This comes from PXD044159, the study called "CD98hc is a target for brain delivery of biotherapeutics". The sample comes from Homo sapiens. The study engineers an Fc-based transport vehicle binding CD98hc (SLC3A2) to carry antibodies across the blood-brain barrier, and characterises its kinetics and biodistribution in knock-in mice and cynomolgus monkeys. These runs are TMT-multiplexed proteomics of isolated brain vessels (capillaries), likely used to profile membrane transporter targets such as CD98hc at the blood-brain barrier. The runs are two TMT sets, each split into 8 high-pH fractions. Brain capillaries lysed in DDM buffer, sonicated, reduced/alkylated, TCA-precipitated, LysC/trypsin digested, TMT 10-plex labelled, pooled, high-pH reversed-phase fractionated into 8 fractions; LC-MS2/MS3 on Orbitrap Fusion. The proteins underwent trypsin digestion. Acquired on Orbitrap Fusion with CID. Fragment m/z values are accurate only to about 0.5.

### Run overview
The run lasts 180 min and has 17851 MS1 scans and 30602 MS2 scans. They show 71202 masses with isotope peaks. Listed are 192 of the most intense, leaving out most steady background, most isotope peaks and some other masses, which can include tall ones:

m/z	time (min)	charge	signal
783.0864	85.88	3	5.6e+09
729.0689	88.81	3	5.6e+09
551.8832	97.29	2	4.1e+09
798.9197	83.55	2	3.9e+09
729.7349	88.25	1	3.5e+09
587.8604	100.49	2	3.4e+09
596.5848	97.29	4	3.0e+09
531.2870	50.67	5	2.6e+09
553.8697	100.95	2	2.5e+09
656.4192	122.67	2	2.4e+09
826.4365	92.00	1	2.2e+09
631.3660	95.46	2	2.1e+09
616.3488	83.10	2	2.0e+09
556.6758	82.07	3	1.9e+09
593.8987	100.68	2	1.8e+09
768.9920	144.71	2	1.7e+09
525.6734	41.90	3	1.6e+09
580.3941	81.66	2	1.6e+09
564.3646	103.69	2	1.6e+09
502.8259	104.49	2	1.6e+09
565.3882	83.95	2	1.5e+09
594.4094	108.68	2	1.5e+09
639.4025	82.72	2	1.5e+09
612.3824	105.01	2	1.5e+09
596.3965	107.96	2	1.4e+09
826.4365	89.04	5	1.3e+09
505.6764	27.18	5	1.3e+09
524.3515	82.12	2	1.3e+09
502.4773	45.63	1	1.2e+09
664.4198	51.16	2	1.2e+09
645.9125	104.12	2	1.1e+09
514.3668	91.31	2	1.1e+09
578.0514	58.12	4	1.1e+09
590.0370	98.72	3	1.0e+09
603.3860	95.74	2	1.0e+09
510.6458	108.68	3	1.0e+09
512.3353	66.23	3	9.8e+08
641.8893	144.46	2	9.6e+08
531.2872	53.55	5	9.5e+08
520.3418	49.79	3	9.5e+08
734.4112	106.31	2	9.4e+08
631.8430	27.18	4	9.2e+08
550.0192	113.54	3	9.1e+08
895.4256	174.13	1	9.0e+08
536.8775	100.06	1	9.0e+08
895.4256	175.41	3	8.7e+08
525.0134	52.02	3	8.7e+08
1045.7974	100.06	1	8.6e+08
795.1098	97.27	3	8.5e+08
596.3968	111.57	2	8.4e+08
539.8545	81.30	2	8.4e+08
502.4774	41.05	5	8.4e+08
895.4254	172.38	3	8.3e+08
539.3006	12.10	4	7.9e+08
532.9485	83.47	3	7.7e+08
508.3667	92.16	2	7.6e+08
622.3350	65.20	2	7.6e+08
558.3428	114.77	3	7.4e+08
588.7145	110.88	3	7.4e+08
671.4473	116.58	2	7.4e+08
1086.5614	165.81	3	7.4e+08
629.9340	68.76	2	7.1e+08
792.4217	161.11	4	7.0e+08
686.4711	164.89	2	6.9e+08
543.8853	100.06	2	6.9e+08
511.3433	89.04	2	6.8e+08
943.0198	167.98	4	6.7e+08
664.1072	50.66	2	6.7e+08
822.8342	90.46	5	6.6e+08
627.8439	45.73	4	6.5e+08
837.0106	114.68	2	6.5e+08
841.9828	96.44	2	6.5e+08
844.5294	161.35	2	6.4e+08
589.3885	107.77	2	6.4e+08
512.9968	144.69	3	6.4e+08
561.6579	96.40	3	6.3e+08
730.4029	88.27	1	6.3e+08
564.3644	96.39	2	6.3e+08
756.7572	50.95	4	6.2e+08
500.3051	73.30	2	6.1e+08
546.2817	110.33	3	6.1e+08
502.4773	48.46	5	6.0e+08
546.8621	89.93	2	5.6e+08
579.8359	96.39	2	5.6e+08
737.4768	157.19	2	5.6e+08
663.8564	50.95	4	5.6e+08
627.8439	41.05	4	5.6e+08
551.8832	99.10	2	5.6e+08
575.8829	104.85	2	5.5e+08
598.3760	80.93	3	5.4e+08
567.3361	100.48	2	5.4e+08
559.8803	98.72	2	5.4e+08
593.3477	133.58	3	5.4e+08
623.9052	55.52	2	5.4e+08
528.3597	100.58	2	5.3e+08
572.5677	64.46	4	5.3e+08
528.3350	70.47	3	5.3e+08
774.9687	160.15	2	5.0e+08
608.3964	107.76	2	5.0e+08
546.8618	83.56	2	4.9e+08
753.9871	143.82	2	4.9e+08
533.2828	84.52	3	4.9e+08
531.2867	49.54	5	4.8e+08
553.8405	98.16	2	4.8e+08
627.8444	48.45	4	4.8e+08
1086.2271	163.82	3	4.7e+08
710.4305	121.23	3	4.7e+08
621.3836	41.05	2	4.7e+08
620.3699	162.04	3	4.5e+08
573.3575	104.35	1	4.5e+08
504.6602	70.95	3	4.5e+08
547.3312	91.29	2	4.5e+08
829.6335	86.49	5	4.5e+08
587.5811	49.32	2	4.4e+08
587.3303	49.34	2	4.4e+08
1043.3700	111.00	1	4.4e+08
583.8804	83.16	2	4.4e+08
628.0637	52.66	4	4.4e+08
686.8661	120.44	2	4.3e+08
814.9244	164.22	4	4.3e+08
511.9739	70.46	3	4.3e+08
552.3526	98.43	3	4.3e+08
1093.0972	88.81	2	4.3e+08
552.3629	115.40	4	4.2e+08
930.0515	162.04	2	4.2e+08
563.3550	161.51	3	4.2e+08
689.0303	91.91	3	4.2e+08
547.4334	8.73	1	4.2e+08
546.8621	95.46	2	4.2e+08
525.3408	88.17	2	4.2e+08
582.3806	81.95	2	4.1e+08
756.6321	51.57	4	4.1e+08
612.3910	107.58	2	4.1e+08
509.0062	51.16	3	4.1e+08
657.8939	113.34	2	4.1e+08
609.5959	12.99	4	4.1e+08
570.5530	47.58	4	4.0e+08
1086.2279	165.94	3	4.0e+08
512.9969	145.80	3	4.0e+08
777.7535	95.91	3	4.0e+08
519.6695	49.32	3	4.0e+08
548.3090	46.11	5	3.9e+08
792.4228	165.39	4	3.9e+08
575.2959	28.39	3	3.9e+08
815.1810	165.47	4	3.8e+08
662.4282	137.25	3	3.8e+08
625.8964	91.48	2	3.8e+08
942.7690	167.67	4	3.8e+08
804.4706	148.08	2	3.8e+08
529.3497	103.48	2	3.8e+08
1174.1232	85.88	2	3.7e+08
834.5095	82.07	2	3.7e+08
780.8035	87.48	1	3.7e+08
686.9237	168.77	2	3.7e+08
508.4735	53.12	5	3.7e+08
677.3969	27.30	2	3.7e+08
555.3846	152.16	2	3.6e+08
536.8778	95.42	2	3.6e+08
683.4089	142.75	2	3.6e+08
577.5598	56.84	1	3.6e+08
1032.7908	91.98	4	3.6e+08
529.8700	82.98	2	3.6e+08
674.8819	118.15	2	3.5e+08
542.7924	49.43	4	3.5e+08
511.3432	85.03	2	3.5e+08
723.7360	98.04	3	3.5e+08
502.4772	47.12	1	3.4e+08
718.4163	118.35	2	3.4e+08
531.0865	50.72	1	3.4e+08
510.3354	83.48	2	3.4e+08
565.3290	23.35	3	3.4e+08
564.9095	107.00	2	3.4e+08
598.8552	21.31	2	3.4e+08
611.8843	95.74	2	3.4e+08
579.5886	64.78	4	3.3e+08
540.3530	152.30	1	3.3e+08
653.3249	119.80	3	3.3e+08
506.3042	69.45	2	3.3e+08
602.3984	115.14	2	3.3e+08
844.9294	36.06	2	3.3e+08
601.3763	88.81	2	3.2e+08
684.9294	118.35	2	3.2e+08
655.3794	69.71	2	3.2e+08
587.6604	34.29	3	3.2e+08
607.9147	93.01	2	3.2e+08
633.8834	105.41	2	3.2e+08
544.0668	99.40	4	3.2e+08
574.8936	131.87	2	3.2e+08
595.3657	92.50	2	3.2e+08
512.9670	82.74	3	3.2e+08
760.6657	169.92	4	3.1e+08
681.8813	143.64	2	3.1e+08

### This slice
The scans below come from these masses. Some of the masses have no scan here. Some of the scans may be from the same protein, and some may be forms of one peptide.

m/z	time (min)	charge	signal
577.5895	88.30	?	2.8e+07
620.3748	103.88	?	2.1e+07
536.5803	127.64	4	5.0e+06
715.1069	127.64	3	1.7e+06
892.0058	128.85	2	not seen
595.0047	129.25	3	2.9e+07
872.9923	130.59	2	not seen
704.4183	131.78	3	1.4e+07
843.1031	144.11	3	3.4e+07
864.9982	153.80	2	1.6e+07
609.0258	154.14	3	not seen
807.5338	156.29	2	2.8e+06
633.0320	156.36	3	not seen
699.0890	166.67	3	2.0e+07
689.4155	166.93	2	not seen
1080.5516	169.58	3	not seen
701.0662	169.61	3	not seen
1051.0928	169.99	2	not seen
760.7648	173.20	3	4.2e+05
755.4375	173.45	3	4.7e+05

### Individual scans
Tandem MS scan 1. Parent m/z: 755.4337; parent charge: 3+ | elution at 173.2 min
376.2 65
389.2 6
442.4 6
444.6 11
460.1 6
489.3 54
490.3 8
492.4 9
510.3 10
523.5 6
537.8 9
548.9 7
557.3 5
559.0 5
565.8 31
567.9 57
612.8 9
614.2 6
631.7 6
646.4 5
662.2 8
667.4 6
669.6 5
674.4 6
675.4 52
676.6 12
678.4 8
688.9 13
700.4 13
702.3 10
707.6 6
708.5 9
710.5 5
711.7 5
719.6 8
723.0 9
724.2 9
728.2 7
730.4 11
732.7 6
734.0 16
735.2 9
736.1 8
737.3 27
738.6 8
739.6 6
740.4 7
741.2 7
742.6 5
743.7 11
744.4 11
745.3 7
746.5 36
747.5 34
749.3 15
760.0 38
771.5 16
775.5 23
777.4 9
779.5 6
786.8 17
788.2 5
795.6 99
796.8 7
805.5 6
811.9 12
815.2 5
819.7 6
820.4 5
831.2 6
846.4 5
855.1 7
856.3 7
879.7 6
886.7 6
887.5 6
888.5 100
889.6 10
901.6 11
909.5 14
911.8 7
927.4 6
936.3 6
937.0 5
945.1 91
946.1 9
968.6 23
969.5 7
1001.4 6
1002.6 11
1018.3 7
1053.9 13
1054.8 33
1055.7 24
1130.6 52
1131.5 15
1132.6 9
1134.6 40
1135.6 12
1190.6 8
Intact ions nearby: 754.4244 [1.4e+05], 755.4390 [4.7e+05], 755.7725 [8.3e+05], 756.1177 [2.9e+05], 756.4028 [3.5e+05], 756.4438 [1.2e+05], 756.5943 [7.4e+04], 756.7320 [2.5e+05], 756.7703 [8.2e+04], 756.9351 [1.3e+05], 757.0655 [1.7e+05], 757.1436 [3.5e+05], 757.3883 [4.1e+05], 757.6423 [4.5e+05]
Ion assignments:
ion	m/z
y(1)	376.2
y(2)	489.3
y(3)	675.4
y(4)	746.5
y(5)	909.5
y(7)	1134.6
y(7)^2	567.9
y(9)^2	688.9
b(5)	775.5
b(7)	1002.6
b(8)	1130.6
b(8)^2	565.8
b(10)^2	678.4
b(11)^2	760.0
b(12)^2	795.6
b(14)^2	945.1
b(6) or b(13)^2	888.5
y(2)+i	490.3
y(3)+i	676.6
b(8)+i	1131.5
y(7)+i	1135.6
Peptide call: [+229.1629]-MSTLLINQPQYAWLK[+229.1629] 0.99
Protein: Alpha-aminoadipic semialdehyde dehydrogenase (ALDH7A1, P49419)

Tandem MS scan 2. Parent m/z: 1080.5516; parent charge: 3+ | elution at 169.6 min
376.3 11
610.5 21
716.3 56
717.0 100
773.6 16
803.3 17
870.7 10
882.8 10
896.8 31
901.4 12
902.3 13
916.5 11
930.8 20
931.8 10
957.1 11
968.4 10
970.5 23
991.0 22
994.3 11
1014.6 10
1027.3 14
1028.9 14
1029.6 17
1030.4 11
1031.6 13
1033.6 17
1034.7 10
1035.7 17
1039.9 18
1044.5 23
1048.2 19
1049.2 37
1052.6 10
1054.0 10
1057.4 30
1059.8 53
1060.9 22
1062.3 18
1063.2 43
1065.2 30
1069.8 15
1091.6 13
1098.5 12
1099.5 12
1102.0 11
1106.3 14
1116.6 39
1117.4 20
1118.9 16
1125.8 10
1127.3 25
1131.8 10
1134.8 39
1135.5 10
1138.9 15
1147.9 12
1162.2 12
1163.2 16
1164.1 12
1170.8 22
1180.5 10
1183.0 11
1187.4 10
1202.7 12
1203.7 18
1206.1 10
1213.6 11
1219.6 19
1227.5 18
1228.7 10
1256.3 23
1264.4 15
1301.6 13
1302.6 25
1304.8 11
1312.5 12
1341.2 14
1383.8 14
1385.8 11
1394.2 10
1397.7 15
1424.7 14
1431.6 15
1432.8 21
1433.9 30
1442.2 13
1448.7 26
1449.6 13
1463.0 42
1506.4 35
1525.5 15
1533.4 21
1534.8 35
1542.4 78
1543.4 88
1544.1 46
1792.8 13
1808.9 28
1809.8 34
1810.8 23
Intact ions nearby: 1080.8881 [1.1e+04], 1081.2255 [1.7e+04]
Ion assignments:
ion	m/z
y(1)	376.3
y(6)	901.4
y(8)	1029.6
y(9)	1116.6
y(11)	1301.6
y(12)	1448.7
y(15)	1808.9
y(24)^2	1433.9
b(6)	803.3
b(7)	916.5
b(9)	1219.6
b(9)^2	610.5
b(11)^2	716.3
b(12)^2	773.6
b(14)^2	896.8
b(18)^2	1106.3
b(19)^2	1134.8
b(25)^2	1432.8
y(9)-H2O	1098.5
y(10)-NH3	1227.5
b(9)-NH3	1202.7
b(19)-H2O^2	1125.8
b(11) or y(12)-NH3	1431.6
y(8)+i	1030.4
y(9)+i	1117.4
y(10)-NH3+i	1228.7
y(12)+i	1449.6
y(15)+i	1809.8
Peptide call: [+229.1629]-SGPFGQIFRPDNFVFGQSGAGNN[-17.0265]WAK[+229.1629] 0.35 / [+229.1629]-SGPFGQIFRPDNFVFGQSGAGN[-17.0265]NWAK[+229.1629] 0.35
Protein: Tubulin beta-2A chain (TUBB2A, Q13885) (or a close relative), if the peptide is right

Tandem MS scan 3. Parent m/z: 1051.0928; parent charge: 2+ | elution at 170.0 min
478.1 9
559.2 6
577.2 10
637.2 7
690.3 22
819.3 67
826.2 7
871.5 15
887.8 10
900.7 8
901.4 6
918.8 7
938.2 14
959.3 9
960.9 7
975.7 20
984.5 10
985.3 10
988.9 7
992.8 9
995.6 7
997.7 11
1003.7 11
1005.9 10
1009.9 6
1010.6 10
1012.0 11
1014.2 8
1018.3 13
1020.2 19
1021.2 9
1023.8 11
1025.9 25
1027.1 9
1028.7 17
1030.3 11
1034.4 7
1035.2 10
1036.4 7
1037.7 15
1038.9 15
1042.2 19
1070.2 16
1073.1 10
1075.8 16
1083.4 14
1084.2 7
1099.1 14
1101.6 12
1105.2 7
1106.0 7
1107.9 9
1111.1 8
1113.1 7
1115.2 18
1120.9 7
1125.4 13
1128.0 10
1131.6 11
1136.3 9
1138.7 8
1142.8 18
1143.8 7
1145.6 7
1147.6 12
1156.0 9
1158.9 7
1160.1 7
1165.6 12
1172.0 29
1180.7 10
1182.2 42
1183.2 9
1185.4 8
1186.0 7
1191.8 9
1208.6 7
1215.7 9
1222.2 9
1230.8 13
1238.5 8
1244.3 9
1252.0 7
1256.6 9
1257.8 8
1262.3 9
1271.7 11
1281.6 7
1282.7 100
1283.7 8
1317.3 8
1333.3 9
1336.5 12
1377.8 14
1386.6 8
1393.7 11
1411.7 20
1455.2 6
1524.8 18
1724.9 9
Ion assignments:
ion	m/z
y(5)	871.5
y(9)	1282.7
y(10)	1411.7
y(11)	1524.8
y(13)	1724.9
b(2)	478.1
b(3)	577.2
b(4)	690.3
b(5)	819.3
b(8)	1131.6
b(9)	1230.8
b(3)-H2O	559.2
precursor-H2O^2	1042.2
y(9)+i	1283.7
Peptide call: [+229.1629]-FTVLEPNTVSFNFK[+229.1629] 0.99
Protein: Phosphatidylinositol-3,5-bisphosphate 3-phosphatase MTMR6 (MTMR6, Q9Y217)

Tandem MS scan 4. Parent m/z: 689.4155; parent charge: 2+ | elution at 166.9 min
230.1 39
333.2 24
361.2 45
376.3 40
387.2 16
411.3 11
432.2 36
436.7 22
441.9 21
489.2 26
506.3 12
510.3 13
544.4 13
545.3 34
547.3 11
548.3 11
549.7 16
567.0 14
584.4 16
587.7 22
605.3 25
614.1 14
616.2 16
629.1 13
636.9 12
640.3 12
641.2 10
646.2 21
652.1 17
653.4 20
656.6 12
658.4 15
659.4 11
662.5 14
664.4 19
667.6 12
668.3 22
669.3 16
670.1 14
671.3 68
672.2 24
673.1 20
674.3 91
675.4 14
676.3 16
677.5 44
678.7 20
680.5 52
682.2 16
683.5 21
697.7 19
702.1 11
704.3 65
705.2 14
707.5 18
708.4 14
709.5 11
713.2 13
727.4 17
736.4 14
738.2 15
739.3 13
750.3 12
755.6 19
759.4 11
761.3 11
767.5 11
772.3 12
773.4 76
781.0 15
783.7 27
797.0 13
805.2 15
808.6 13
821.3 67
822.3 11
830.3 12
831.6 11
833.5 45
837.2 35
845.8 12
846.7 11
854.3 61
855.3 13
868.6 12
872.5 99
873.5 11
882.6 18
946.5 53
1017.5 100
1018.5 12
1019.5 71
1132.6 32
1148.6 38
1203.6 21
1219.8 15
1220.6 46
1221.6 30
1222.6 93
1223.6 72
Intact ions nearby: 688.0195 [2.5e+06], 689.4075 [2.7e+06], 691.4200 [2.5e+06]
Ion assignments:
ion	m/z
y(4)	506.3
y(5)	605.3
y(6)	704.3
y(7)	833.5
y(8)	946.5
y(9)	1017.5
b(1)	361.2
b(2)	432.2
b(3)	545.3
b(4)	674.3
b(5)	773.4
b(6)	872.5
b(7)	1019.5
b(8)	1132.6
b(9)	1203.6
y(4)-NH3	489.2
a(1)	333.2
a(4)	646.2
precursor-H2O^2	680.5
b(4)+i	675.4
y(6)+i	705.2
b(6)+i	873.5
y(9)+i	1018.5
Peptide call: [+229.1629]-MALEVVFLAR 0.90
Protein: Agrin (AGRN, O00468)

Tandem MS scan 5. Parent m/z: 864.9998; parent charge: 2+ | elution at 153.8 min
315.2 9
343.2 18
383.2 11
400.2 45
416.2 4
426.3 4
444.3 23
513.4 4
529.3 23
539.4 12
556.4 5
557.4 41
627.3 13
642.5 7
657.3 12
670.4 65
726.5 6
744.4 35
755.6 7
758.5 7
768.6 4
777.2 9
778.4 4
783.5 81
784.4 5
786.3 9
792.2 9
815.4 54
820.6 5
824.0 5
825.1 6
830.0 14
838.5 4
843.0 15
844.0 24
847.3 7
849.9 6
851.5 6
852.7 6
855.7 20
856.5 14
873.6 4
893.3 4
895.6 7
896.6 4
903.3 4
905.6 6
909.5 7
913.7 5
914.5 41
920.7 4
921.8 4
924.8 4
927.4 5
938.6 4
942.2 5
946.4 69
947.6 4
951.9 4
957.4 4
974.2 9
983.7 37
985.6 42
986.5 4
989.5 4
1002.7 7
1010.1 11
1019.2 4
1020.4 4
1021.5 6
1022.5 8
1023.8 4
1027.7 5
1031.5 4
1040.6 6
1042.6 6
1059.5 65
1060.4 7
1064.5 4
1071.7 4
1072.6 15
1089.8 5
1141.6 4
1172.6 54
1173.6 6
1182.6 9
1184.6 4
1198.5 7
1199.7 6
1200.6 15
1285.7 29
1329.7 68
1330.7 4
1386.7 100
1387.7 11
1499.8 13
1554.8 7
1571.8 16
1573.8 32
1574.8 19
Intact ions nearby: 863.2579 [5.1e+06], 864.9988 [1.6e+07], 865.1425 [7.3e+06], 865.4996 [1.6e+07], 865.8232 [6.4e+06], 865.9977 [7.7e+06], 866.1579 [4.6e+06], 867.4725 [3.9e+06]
Ion assignments:
ion	m/z
y(3)	400.2
y(4)	529.3
y(5)	657.3
y(6)	744.4
y(7)	815.4
y(8)	946.4
y(9)	1059.5
y(10)	1172.6
y(11)	1285.7
y(12)	1386.7
b(1)	343.2
b(2)	444.3
b(3)	557.4
b(4)	670.4
b(5)	783.5
b(6)	914.5
b(7)	985.6
b(8)	1072.6
b(9)	1200.6
b(10)	1329.7
b(12)	1554.8
y(3)-NH3	383.2
b(2)-H2O	426.3
b(3)-H2O	539.4
b(9)-H2O	1182.6
a(1)	315.2
a(4)	642.5
a(5)	755.6
precursor-H2O^2	855.7
b(5)+i	784.4
y(8)+i	947.6
b(7)+i	986.5
y(9)+i	1060.4
y(10)+i	1173.6
b(10)+i	1330.7
y(12)+i	1387.7
Peptide call: [+229.1629]-ITLLLMASQEPQR 0.99
Protein: von Willebrand factor (VWF, P04275)

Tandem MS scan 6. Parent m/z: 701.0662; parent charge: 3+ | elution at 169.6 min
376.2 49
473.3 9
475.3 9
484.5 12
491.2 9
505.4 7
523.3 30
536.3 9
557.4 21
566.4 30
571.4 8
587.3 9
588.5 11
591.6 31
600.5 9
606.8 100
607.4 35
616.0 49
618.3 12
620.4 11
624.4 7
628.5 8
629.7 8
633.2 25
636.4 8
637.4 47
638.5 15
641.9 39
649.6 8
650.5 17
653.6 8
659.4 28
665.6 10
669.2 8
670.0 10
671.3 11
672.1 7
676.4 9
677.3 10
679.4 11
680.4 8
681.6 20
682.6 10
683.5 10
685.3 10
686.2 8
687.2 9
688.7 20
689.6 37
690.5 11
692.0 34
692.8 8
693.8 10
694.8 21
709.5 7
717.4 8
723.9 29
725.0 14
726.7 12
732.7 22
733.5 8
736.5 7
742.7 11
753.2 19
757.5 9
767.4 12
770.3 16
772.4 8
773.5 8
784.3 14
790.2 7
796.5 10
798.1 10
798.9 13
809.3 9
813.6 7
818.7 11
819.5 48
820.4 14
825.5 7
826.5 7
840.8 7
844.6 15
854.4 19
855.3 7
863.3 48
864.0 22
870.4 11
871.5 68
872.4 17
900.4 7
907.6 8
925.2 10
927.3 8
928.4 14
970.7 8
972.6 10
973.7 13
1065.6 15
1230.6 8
Same neutral mass as scan 3, in a different charge state and at about the same time. The peaks in common include that scan's b(5), b(9) and y(5).
Ion assignments:
ion	m/z
y(1)	376.2
y(2)	523.3
y(3)	637.4
y(4)	784.3
y(5)	871.5
y(6)	970.7
y(7)^2	536.3
y(9)^2	641.9
b(5)	819.5
b(8)^2	566.4
b(9)	1230.6
b(9)^2	616.0
b(10)^2	659.4
y(2)-H2O	505.4
y(3)-NH3	620.4
y(4)-NH3	767.4
b(9)-H2O^2	606.8
b(13)^2 or y(13)^2	863.3
y(3)+i	638.5
b(5)+i	820.4
y(5)+i	872.4
Peptide call: [+229.1629]-FTVLEPNTVSFNFK[+229.1629] 0.99
Protein: Phosphatidylinositol-3,5-bisphosphate 3-phosphatase MTMR6 (MTMR6, Q9Y217)

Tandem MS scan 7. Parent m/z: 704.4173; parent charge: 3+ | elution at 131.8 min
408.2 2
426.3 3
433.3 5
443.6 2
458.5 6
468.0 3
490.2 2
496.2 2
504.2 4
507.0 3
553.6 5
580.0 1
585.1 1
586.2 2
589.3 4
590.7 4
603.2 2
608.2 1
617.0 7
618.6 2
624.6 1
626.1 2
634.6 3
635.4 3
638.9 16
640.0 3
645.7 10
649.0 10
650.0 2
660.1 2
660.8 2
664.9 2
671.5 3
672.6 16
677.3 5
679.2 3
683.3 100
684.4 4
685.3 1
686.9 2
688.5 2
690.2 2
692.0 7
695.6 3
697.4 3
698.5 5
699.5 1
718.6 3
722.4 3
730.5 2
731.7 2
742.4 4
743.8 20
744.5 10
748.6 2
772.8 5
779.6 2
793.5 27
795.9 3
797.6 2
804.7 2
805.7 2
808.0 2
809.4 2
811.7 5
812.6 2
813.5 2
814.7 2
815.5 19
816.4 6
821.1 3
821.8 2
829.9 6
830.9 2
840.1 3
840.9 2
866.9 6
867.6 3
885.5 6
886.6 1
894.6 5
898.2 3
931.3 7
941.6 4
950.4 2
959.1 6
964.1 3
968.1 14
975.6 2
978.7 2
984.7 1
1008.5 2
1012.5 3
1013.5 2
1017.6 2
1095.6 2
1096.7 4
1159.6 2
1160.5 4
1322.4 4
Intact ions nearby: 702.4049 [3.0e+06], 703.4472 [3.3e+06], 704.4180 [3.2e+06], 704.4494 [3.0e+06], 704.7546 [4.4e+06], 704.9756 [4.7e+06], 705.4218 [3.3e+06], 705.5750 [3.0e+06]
Ion assignments:
ion	m/z
y(2)	433.3
y(3)	504.2
y(6)	815.5
b(2)	490.2
b(6)	941.6
b(7)	1012.5
b(8)	1159.6
b(9)^2	649.0
b(13)^2	840.1
b(4)-NH3	683.3
a(4)	672.6
b(4)-NH3+i	684.4
y(6)+i	816.4
b(7)+i	1013.5
Peptide call: [+229.1629]-LFPLIQAM[+15.9949]HPTLAGK[+229.1629] 0.99
Protein: Polyadenylate-binding protein 1 (PABPC1, P11940) (or a close relative)

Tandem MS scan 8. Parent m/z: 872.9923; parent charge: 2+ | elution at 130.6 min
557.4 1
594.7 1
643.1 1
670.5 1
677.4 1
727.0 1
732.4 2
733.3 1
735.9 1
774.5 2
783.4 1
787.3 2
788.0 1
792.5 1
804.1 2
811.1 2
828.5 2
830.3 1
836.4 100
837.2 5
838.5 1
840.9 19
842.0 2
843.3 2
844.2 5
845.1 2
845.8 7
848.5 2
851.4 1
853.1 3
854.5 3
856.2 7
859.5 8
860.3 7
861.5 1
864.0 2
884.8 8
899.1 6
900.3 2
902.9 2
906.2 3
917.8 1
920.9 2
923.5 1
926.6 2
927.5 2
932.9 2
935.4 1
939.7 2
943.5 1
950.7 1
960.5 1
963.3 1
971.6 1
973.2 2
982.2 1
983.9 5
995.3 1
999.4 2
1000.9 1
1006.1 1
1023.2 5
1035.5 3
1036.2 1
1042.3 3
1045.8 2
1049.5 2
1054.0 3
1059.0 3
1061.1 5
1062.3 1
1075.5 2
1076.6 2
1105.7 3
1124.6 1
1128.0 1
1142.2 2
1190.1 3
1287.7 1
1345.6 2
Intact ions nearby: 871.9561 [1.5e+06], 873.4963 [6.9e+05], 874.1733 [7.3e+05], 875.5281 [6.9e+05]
Ion assignments: no ion series assigned
Peptide call: [+229.1629]-ITLLLM[+15.9949]ASQEPQR 0.90
Protein: von Willebrand factor (VWF, P04275)

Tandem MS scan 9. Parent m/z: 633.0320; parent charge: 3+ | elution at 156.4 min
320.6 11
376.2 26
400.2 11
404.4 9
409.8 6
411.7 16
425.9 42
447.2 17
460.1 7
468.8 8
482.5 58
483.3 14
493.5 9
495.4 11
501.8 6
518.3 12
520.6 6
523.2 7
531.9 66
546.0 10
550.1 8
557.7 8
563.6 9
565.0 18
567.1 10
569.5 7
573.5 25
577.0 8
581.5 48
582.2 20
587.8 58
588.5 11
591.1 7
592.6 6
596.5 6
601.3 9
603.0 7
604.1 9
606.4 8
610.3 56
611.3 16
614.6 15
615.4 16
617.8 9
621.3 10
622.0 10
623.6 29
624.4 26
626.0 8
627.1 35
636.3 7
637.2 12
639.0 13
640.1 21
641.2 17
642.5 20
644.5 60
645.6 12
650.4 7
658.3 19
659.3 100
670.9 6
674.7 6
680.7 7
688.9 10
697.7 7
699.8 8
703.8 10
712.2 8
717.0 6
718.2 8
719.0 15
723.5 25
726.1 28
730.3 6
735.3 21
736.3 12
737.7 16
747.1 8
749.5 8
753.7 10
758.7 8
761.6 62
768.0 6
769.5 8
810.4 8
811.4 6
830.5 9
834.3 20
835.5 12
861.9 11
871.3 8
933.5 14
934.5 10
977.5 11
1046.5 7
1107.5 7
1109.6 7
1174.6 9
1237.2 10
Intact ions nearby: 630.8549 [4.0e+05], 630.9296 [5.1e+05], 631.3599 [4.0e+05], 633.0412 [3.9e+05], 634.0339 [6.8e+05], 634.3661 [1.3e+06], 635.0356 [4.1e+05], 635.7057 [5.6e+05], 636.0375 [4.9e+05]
Ion assignments:
ion	m/z
y(5)	636.3
y(6)	735.3
y(7)	834.3
y(8)	933.5
y(9)	1046.5
b(3)	640.1
b(3)^2	320.6
b(5)^2	425.9
b(6)^2	482.5
b(7)^2	531.9
b(8)^2	581.5
b(13)^2	861.9
y(6)+i	736.3
y(7)+i	835.5
y(8)+i	934.5
Peptide call: [+229.1629]-C[+57.0215]LHPLLVVVSC[+57.0215]LTR selected as M+1 0.98
Protein: ATP-dependent RNA helicase DHX30 (DHX30, Q7L2E3)

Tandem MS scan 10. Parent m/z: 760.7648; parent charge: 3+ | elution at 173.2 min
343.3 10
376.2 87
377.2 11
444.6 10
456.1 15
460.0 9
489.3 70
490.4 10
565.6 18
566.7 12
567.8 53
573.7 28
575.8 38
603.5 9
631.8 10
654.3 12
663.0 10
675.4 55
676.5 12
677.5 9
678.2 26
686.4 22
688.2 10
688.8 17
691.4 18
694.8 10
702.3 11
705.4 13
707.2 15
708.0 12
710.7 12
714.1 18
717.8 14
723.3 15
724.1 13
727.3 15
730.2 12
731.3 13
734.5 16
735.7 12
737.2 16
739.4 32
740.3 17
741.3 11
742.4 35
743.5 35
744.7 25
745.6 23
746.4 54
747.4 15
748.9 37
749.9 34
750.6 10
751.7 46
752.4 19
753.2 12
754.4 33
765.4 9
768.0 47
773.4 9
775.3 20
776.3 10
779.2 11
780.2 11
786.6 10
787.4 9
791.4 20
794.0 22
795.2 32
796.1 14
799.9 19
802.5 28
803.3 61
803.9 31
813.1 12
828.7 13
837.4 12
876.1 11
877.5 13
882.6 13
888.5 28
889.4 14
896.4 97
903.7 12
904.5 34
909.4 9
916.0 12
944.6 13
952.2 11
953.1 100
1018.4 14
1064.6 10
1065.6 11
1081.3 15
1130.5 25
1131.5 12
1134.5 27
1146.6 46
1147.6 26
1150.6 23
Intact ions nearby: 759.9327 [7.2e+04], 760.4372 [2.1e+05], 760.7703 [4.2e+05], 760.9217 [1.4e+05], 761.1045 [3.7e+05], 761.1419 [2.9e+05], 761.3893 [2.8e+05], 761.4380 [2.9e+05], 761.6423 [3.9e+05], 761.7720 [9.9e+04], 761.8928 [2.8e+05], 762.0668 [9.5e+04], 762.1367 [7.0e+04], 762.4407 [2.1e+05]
Compared with scan 1, the neutral mass is about 15.99 Da heavier. Recurring here: that scan's y(1), y(2), y(3), y(4), y(5), y(7), y(7)^2 and y(9)^2. Moved by the same mass, divided by the ion's charge: that scan's b(5) to 791.4, b(7) to 1018.4, b(8) to 1146.6, b(8)^2 to 573.7, b(10)^2 to 686.4.
Ion assignments:
ion	m/z
y(1)	376.2
y(2)	489.3
y(3)	675.4
y(4)	746.4
y(5)	909.4
y(7)	1134.5
y(7)^2	567.8
y(8)^2	631.8
y(9)^2	688.8
b(4)	678.2
b(5)	791.4
b(6)	904.5
b(7)	1018.4
b(8)	1146.6
b(8)^2	573.7
b(10)^2	686.4
b(11)^2	768.0
b(12)^2	803.3
b(13)^2	896.4
b(14)^2	953.1
b(5)-H2O	773.4
y(2)+i	490.4
y(3)+i	676.5
y(4)+i	747.4
b(8)+i	1147.6
Peptide call: [+229.1629]-M[+15.9949]STLLINQPQYAWLK[+229.1629] 0.99
Protein: Alpha-aminoadipic semialdehyde dehydrogenase (ALDH7A1, P49419)

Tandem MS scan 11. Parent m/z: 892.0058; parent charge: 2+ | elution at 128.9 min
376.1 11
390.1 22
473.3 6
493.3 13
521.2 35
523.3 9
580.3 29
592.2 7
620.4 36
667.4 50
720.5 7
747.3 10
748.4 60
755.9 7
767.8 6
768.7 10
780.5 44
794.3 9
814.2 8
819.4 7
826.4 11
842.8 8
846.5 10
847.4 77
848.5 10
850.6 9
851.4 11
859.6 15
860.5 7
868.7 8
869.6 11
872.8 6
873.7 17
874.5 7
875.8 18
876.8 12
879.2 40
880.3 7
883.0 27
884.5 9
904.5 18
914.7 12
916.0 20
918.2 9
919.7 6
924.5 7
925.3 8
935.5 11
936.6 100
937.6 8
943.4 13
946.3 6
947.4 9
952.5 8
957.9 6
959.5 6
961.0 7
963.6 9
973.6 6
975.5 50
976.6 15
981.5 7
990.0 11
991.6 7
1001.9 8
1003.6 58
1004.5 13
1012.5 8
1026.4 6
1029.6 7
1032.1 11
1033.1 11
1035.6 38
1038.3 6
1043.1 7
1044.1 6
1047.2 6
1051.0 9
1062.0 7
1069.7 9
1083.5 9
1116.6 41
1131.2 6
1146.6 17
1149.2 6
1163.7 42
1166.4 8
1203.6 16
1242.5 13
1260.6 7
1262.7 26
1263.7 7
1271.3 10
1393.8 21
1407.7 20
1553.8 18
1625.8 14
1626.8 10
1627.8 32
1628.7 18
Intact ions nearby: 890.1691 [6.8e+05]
Ion assignments:
ion	m/z
y(1)	376.1
y(2)	523.3
y(3)	580.3
y(4)	667.4
y(5)	780.5
y(7)	936.6
y(8)	1035.6
y(9)	1163.7
y(10)	1262.7
y(11)	1393.8
b(1)	390.1
b(2)	521.2
b(3)	620.4
b(4)	748.4
b(5)	847.4
b(6)	904.5
b(7)	1003.6
b(8)	1116.6
b(9)	1203.6
b(10)	1260.6
b(11)	1407.7
a(2)	493.3
a(3)	592.2
a(4)	720.5
a(5)	819.4
precursor-H2O^2	883.0
b(5)+i	848.5
y(7)+i	937.6
b(7)+i	1004.5
y(10)+i	1263.7
Peptide call: [+229.1629]-C[+57.0215]MVQVGVISGFK[+229.1629] 0.99
Protein: von Willebrand factor (VWF, P04275)

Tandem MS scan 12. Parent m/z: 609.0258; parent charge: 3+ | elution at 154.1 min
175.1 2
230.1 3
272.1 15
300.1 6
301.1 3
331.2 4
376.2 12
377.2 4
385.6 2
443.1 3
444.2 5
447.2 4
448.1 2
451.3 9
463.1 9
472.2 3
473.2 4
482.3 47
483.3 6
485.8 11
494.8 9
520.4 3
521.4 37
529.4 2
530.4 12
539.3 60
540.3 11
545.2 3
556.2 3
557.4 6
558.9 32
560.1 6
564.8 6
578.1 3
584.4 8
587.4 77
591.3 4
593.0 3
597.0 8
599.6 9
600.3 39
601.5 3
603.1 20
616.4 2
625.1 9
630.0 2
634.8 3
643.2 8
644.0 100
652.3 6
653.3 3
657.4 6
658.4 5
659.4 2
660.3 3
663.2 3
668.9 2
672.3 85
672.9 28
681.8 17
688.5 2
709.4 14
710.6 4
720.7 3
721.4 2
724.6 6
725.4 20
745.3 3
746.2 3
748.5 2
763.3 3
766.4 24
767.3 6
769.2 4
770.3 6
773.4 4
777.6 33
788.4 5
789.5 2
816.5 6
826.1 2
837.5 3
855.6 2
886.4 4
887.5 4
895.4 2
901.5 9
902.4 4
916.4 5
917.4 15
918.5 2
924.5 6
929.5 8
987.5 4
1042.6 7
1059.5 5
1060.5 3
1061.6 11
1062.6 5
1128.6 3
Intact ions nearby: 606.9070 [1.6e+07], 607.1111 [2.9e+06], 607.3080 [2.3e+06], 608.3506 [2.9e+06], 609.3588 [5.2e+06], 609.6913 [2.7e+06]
Ion assignments:
ion	m/z
y(1)	175.1
y(2)	272.1
y(4)	482.3
y(5)	539.3
y(7)	709.4
y(8)	766.4
y(9)	837.5
y(10)	924.5
y(10)^2	463.1
b(4)	616.4
b(6)	788.4
b(7)	901.5
b(7)^2	451.3
b(8)^2	494.8
b(9)	1059.5
b(9)^2	530.4
b(10)^2	558.9
b(11)^2	587.4
b(12)^2	644.0
b(13)^2	672.3
b(15)^2	777.6
b(8)-H2O^2	485.8
b(9)-H2O^2 or y(5)-H2O	521.4
precursor-H2O^3	603.1
y(4)+i	483.3
y(5)+i	540.3
y(8)+i	767.3
b(6)+i	789.5
b(7)+i	902.4
b(9)+i	1060.5
Peptide call: [+229.1629]-LAMATALSAGGLGPLPR 0.99
Protein: Transforming growth factor beta activator LRRC32 (LRRC32, Q14392)

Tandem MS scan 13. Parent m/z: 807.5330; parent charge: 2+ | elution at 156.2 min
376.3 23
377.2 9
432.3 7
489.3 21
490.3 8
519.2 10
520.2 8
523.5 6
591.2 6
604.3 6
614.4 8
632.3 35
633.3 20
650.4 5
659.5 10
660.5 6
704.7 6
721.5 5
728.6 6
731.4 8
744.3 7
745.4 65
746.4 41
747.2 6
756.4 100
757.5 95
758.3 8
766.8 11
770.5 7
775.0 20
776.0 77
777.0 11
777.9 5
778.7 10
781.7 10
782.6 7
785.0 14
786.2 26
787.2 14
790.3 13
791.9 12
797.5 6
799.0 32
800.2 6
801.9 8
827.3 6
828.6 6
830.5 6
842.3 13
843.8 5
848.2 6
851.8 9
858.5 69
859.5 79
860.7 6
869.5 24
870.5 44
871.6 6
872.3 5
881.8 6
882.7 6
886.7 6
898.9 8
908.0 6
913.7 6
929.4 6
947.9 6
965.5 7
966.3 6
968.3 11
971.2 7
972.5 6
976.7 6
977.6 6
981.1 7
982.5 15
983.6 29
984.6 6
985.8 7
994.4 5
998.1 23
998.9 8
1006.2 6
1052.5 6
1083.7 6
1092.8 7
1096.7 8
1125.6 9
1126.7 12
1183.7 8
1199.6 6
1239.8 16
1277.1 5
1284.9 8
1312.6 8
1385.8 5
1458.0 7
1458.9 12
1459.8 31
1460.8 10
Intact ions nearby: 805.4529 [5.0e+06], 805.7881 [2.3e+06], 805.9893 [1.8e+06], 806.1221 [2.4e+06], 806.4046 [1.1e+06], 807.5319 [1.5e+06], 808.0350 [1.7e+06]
Ion assignments:
ion	m/z
y(1)	376.3
y(2)	489.3
y(4)	659.5
y(5)	756.4
y(6)	869.5
y(7)	982.5
b(2)	432.3
b(3)	519.2
b(4)	632.3
b(5)	745.4
b(6)	858.5
b(9)	1125.6
b(4)-H2O	614.4
a(4)	604.3
a(6)	830.5
y(2)+i	490.3
b(5)+i	746.4
Peptide call: [+229.1629]-TTSLILPGIIK[+229.1629] 0.99
Protein: Guanylate cyclase soluble subunit alpha-1 (GUCY1A1, Q02108)

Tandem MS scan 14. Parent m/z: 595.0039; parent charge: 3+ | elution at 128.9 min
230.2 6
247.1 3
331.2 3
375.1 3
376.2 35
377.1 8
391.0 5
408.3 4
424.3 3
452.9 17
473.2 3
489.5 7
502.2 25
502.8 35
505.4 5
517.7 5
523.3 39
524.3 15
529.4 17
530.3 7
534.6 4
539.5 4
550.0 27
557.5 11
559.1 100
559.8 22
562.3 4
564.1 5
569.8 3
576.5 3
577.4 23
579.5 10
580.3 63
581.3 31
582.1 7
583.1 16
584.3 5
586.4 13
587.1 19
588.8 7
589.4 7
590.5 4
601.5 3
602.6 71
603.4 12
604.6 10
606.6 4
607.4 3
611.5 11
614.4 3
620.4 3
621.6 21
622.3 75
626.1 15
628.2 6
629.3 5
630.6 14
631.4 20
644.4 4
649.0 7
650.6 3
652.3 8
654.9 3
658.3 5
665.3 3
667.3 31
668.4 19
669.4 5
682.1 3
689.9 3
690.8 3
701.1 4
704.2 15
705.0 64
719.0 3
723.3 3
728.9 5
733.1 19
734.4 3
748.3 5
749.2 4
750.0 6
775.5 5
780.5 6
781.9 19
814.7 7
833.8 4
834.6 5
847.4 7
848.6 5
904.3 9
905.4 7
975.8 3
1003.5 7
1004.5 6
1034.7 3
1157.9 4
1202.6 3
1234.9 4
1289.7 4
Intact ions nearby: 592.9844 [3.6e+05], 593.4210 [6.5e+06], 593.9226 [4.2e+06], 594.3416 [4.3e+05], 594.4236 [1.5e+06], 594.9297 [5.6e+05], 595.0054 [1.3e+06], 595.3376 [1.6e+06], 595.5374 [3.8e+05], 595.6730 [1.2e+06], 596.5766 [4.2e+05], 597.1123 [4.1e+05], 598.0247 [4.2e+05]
The same neutral mass as scan 11, at another charge and at about the same time. Shared peaks include scan 11's b(5), b(6), b(7), y(1), y(2), y(3), y(4) and y(5).
Ion assignments:
ion	m/z
y(1)	376.2
y(2)	523.3
y(3)	580.3
y(4)	667.3
y(5)	780.5
b(3)	620.4
b(4)	748.3
b(5)	847.4
b(6)	904.3
b(6)^2	452.9
b(7)	1003.5
b(7)^2	502.2
b(8)^2	559.1
b(9)^2	602.6
b(10)^2	630.6
b(11)^2	704.2
b(8)-H2O^2	550.0
y(1)+i	377.1
y(2)+i	524.3
y(3)+i	581.3
b(7)+i	1004.5
Peptide call: [+229.1629]-C[+57.0215]MVQVGVISGFK[+229.1629] 0.99
Protein: von Willebrand factor (VWF, P04275)

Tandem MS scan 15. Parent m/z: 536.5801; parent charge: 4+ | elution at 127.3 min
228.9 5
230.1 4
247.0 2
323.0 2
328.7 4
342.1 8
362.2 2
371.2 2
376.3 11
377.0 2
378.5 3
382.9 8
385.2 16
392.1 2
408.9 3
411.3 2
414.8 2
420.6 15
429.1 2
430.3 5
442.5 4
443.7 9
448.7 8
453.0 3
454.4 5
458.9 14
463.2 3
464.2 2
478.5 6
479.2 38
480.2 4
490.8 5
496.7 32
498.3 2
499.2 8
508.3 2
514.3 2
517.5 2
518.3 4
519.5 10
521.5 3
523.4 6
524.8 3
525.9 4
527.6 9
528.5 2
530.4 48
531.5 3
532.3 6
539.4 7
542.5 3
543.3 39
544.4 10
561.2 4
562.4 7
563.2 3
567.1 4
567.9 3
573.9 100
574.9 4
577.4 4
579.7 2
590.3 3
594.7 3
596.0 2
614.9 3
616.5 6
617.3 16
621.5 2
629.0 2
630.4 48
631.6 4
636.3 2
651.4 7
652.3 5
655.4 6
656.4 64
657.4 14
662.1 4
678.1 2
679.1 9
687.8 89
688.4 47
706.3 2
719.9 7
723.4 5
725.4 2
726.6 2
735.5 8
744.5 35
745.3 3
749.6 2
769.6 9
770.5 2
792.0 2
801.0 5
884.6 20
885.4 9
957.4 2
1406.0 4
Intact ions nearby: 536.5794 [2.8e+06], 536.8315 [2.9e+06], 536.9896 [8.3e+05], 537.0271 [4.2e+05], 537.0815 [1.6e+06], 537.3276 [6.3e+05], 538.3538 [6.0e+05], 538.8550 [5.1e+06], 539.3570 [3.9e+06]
Ion assignments:
ion	m/z
y(1)	376.3
y(5)^2	448.7
y(6)^2	530.4
y(7)^2	573.9
y(8)^2	630.4
y(8)^3	420.6
y(9)^2	687.8
y(9)^3	458.9
y(10)^2	744.5
y(10)^3	496.7
y(11)^2	801.0
b(2)	430.3
b(3)	543.3
b(4)	656.4
b(5)	769.6
b(5)^2	385.2
y(9)-H2O^2	679.1
b(6) or b(13)^2	884.6
b(3)+i	544.4
b(4)+i	657.4
b(5)+i	770.5
Peptide call: [+229.1629]-SLILLDLSYNHLRK[+229.1629] 0.99
Protein: Fibromodulin (FMOD, Q06828)

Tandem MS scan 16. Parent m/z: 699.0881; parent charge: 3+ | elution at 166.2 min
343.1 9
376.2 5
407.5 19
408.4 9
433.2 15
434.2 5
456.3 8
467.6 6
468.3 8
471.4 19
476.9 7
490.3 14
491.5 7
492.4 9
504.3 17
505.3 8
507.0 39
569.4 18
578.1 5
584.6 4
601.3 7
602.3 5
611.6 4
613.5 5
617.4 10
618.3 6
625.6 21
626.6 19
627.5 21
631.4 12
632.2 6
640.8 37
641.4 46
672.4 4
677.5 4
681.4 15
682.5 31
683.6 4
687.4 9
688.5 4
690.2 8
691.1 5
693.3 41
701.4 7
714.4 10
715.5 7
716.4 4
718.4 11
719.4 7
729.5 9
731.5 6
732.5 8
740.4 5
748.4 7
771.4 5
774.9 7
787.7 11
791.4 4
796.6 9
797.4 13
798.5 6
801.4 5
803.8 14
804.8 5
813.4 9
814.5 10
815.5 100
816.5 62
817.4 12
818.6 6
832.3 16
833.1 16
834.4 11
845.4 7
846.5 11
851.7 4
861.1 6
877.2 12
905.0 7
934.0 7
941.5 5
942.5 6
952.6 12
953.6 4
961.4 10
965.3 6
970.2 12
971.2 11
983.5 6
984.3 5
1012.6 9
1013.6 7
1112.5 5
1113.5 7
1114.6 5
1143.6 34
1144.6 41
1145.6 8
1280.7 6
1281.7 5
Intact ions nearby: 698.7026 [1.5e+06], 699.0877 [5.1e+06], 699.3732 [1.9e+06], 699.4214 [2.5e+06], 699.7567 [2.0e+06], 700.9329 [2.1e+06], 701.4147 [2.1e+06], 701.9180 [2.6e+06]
Compared with scan 7, this peptide measures about 15.99 Da lighter. Recurring here: that scan's b(2), b(6), b(7), y(2), y(3) and y(6). Shifted by that mass, divided by the ion's charge: scan 7's b(8) to 1143.6, b(9)^2 to 640.8.
Ion assignments:
ion	m/z
y(1)	376.2
y(2)	433.2
y(3)	504.3
y(4)	617.4
y(5)	718.4
y(6)	815.5
y(7)	952.6
y(7)^2	476.9
y(13)^2	803.8
y(14)^2	877.2
b(1)	343.1
b(2)	490.3
b(5)	813.4
b(6)	941.5
b(6)^2	471.4
b(7)	1012.6
b(7)^2	507.0
b(8)	1143.6
b(9)	1280.7
b(9)^2	640.8
b(12)^2	796.6
y(5)-NH3	701.4
y(6)-H2O	797.4
b(4)-H2O	682.5
a(4)	672.4
precursor-H2O^3	693.3
y(2)+i	434.2
y(3)+i	505.3
b(4)-H2O+i	683.6
y(6)+i	816.5
y(7)+i	953.6
b(7)+i	1013.6
b(9)+i	1281.7
Peptide call: [+229.1629]-LFPLIQAMHPTLAGK[+229.1629] 0.99
Protein: Polyadenylate-binding protein 1 (PABPC1, P11940) (or a close relative)

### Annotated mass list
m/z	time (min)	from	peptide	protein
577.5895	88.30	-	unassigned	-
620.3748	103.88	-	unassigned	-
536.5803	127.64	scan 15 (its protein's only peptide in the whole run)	[+229.1629]-SLILLDLSYNHLRK[+229.1629]	FMOD (rests on one peptide)
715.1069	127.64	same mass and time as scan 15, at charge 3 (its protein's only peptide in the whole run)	[+229.1629]-SLILLDLSYNHLRK[+229.1629]	FMOD (rests on one peptide)
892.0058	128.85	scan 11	[+229.1629]-C[+57.0215]MVQVGVISGFK[+229.1629]	VWF
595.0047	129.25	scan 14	[+229.1629]-C[+57.0215]MVQVGVISGFK[+229.1629]	VWF
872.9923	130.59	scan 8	[+229.1629]-ITLLLM[+15.9949]ASQEPQR	VWF
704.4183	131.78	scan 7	[+229.1629]-LFPLIQAM[+15.9949]HPTLAGK[+229.1629]	PABPC1 (or a close relative)
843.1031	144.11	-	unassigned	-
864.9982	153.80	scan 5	[+229.1629]-ITLLLMASQEPQR	VWF
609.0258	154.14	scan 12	[+229.1629]-LAMATALSAGGLGPLPR	LRRC32
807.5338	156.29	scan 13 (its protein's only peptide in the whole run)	[+229.1629]-TTSLILPGIIK[+229.1629]	GUCY1A1 (rests on one peptide)
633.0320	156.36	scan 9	[+229.1629]-C[+57.0215]LHPLLVVVSC[+57.0215]LTR selected as M+1	DHX30
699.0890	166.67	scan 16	[+229.1629]-LFPLIQAMHPTLAGK[+229.1629]	PABPC1 (or a close relative)
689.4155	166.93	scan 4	[+229.1629]-MALEVVFLAR	AGRN
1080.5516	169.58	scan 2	[+229.1629]-SGPFGQIFRPDNFVFGQSGAGNN[-17.0265]WAK[+229.1629] (only a guess)	TUBB2A (or a close relative), if the peptide is right
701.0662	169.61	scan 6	[+229.1629]-FTVLEPNTVSFNFK[+229.1629]	MTMR6
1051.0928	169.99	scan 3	[+229.1629]-FTVLEPNTVSFNFK[+229.1629]	MTMR6
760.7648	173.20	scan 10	[+229.1629]-M[+15.9949]STLLINQPQYAWLK[+229.1629]	ALDH7A1
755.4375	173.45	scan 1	[+229.1629]-MSTLLINQPQYAWLK[+229.1629]	ALDH7A1

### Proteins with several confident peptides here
- Scans 5, 8, 11 and 14: 2 peptides of von Willebrand factor (VWF, P04275). These scans cover residues 1380-1392 and 2605-2616 of its 2813 residues.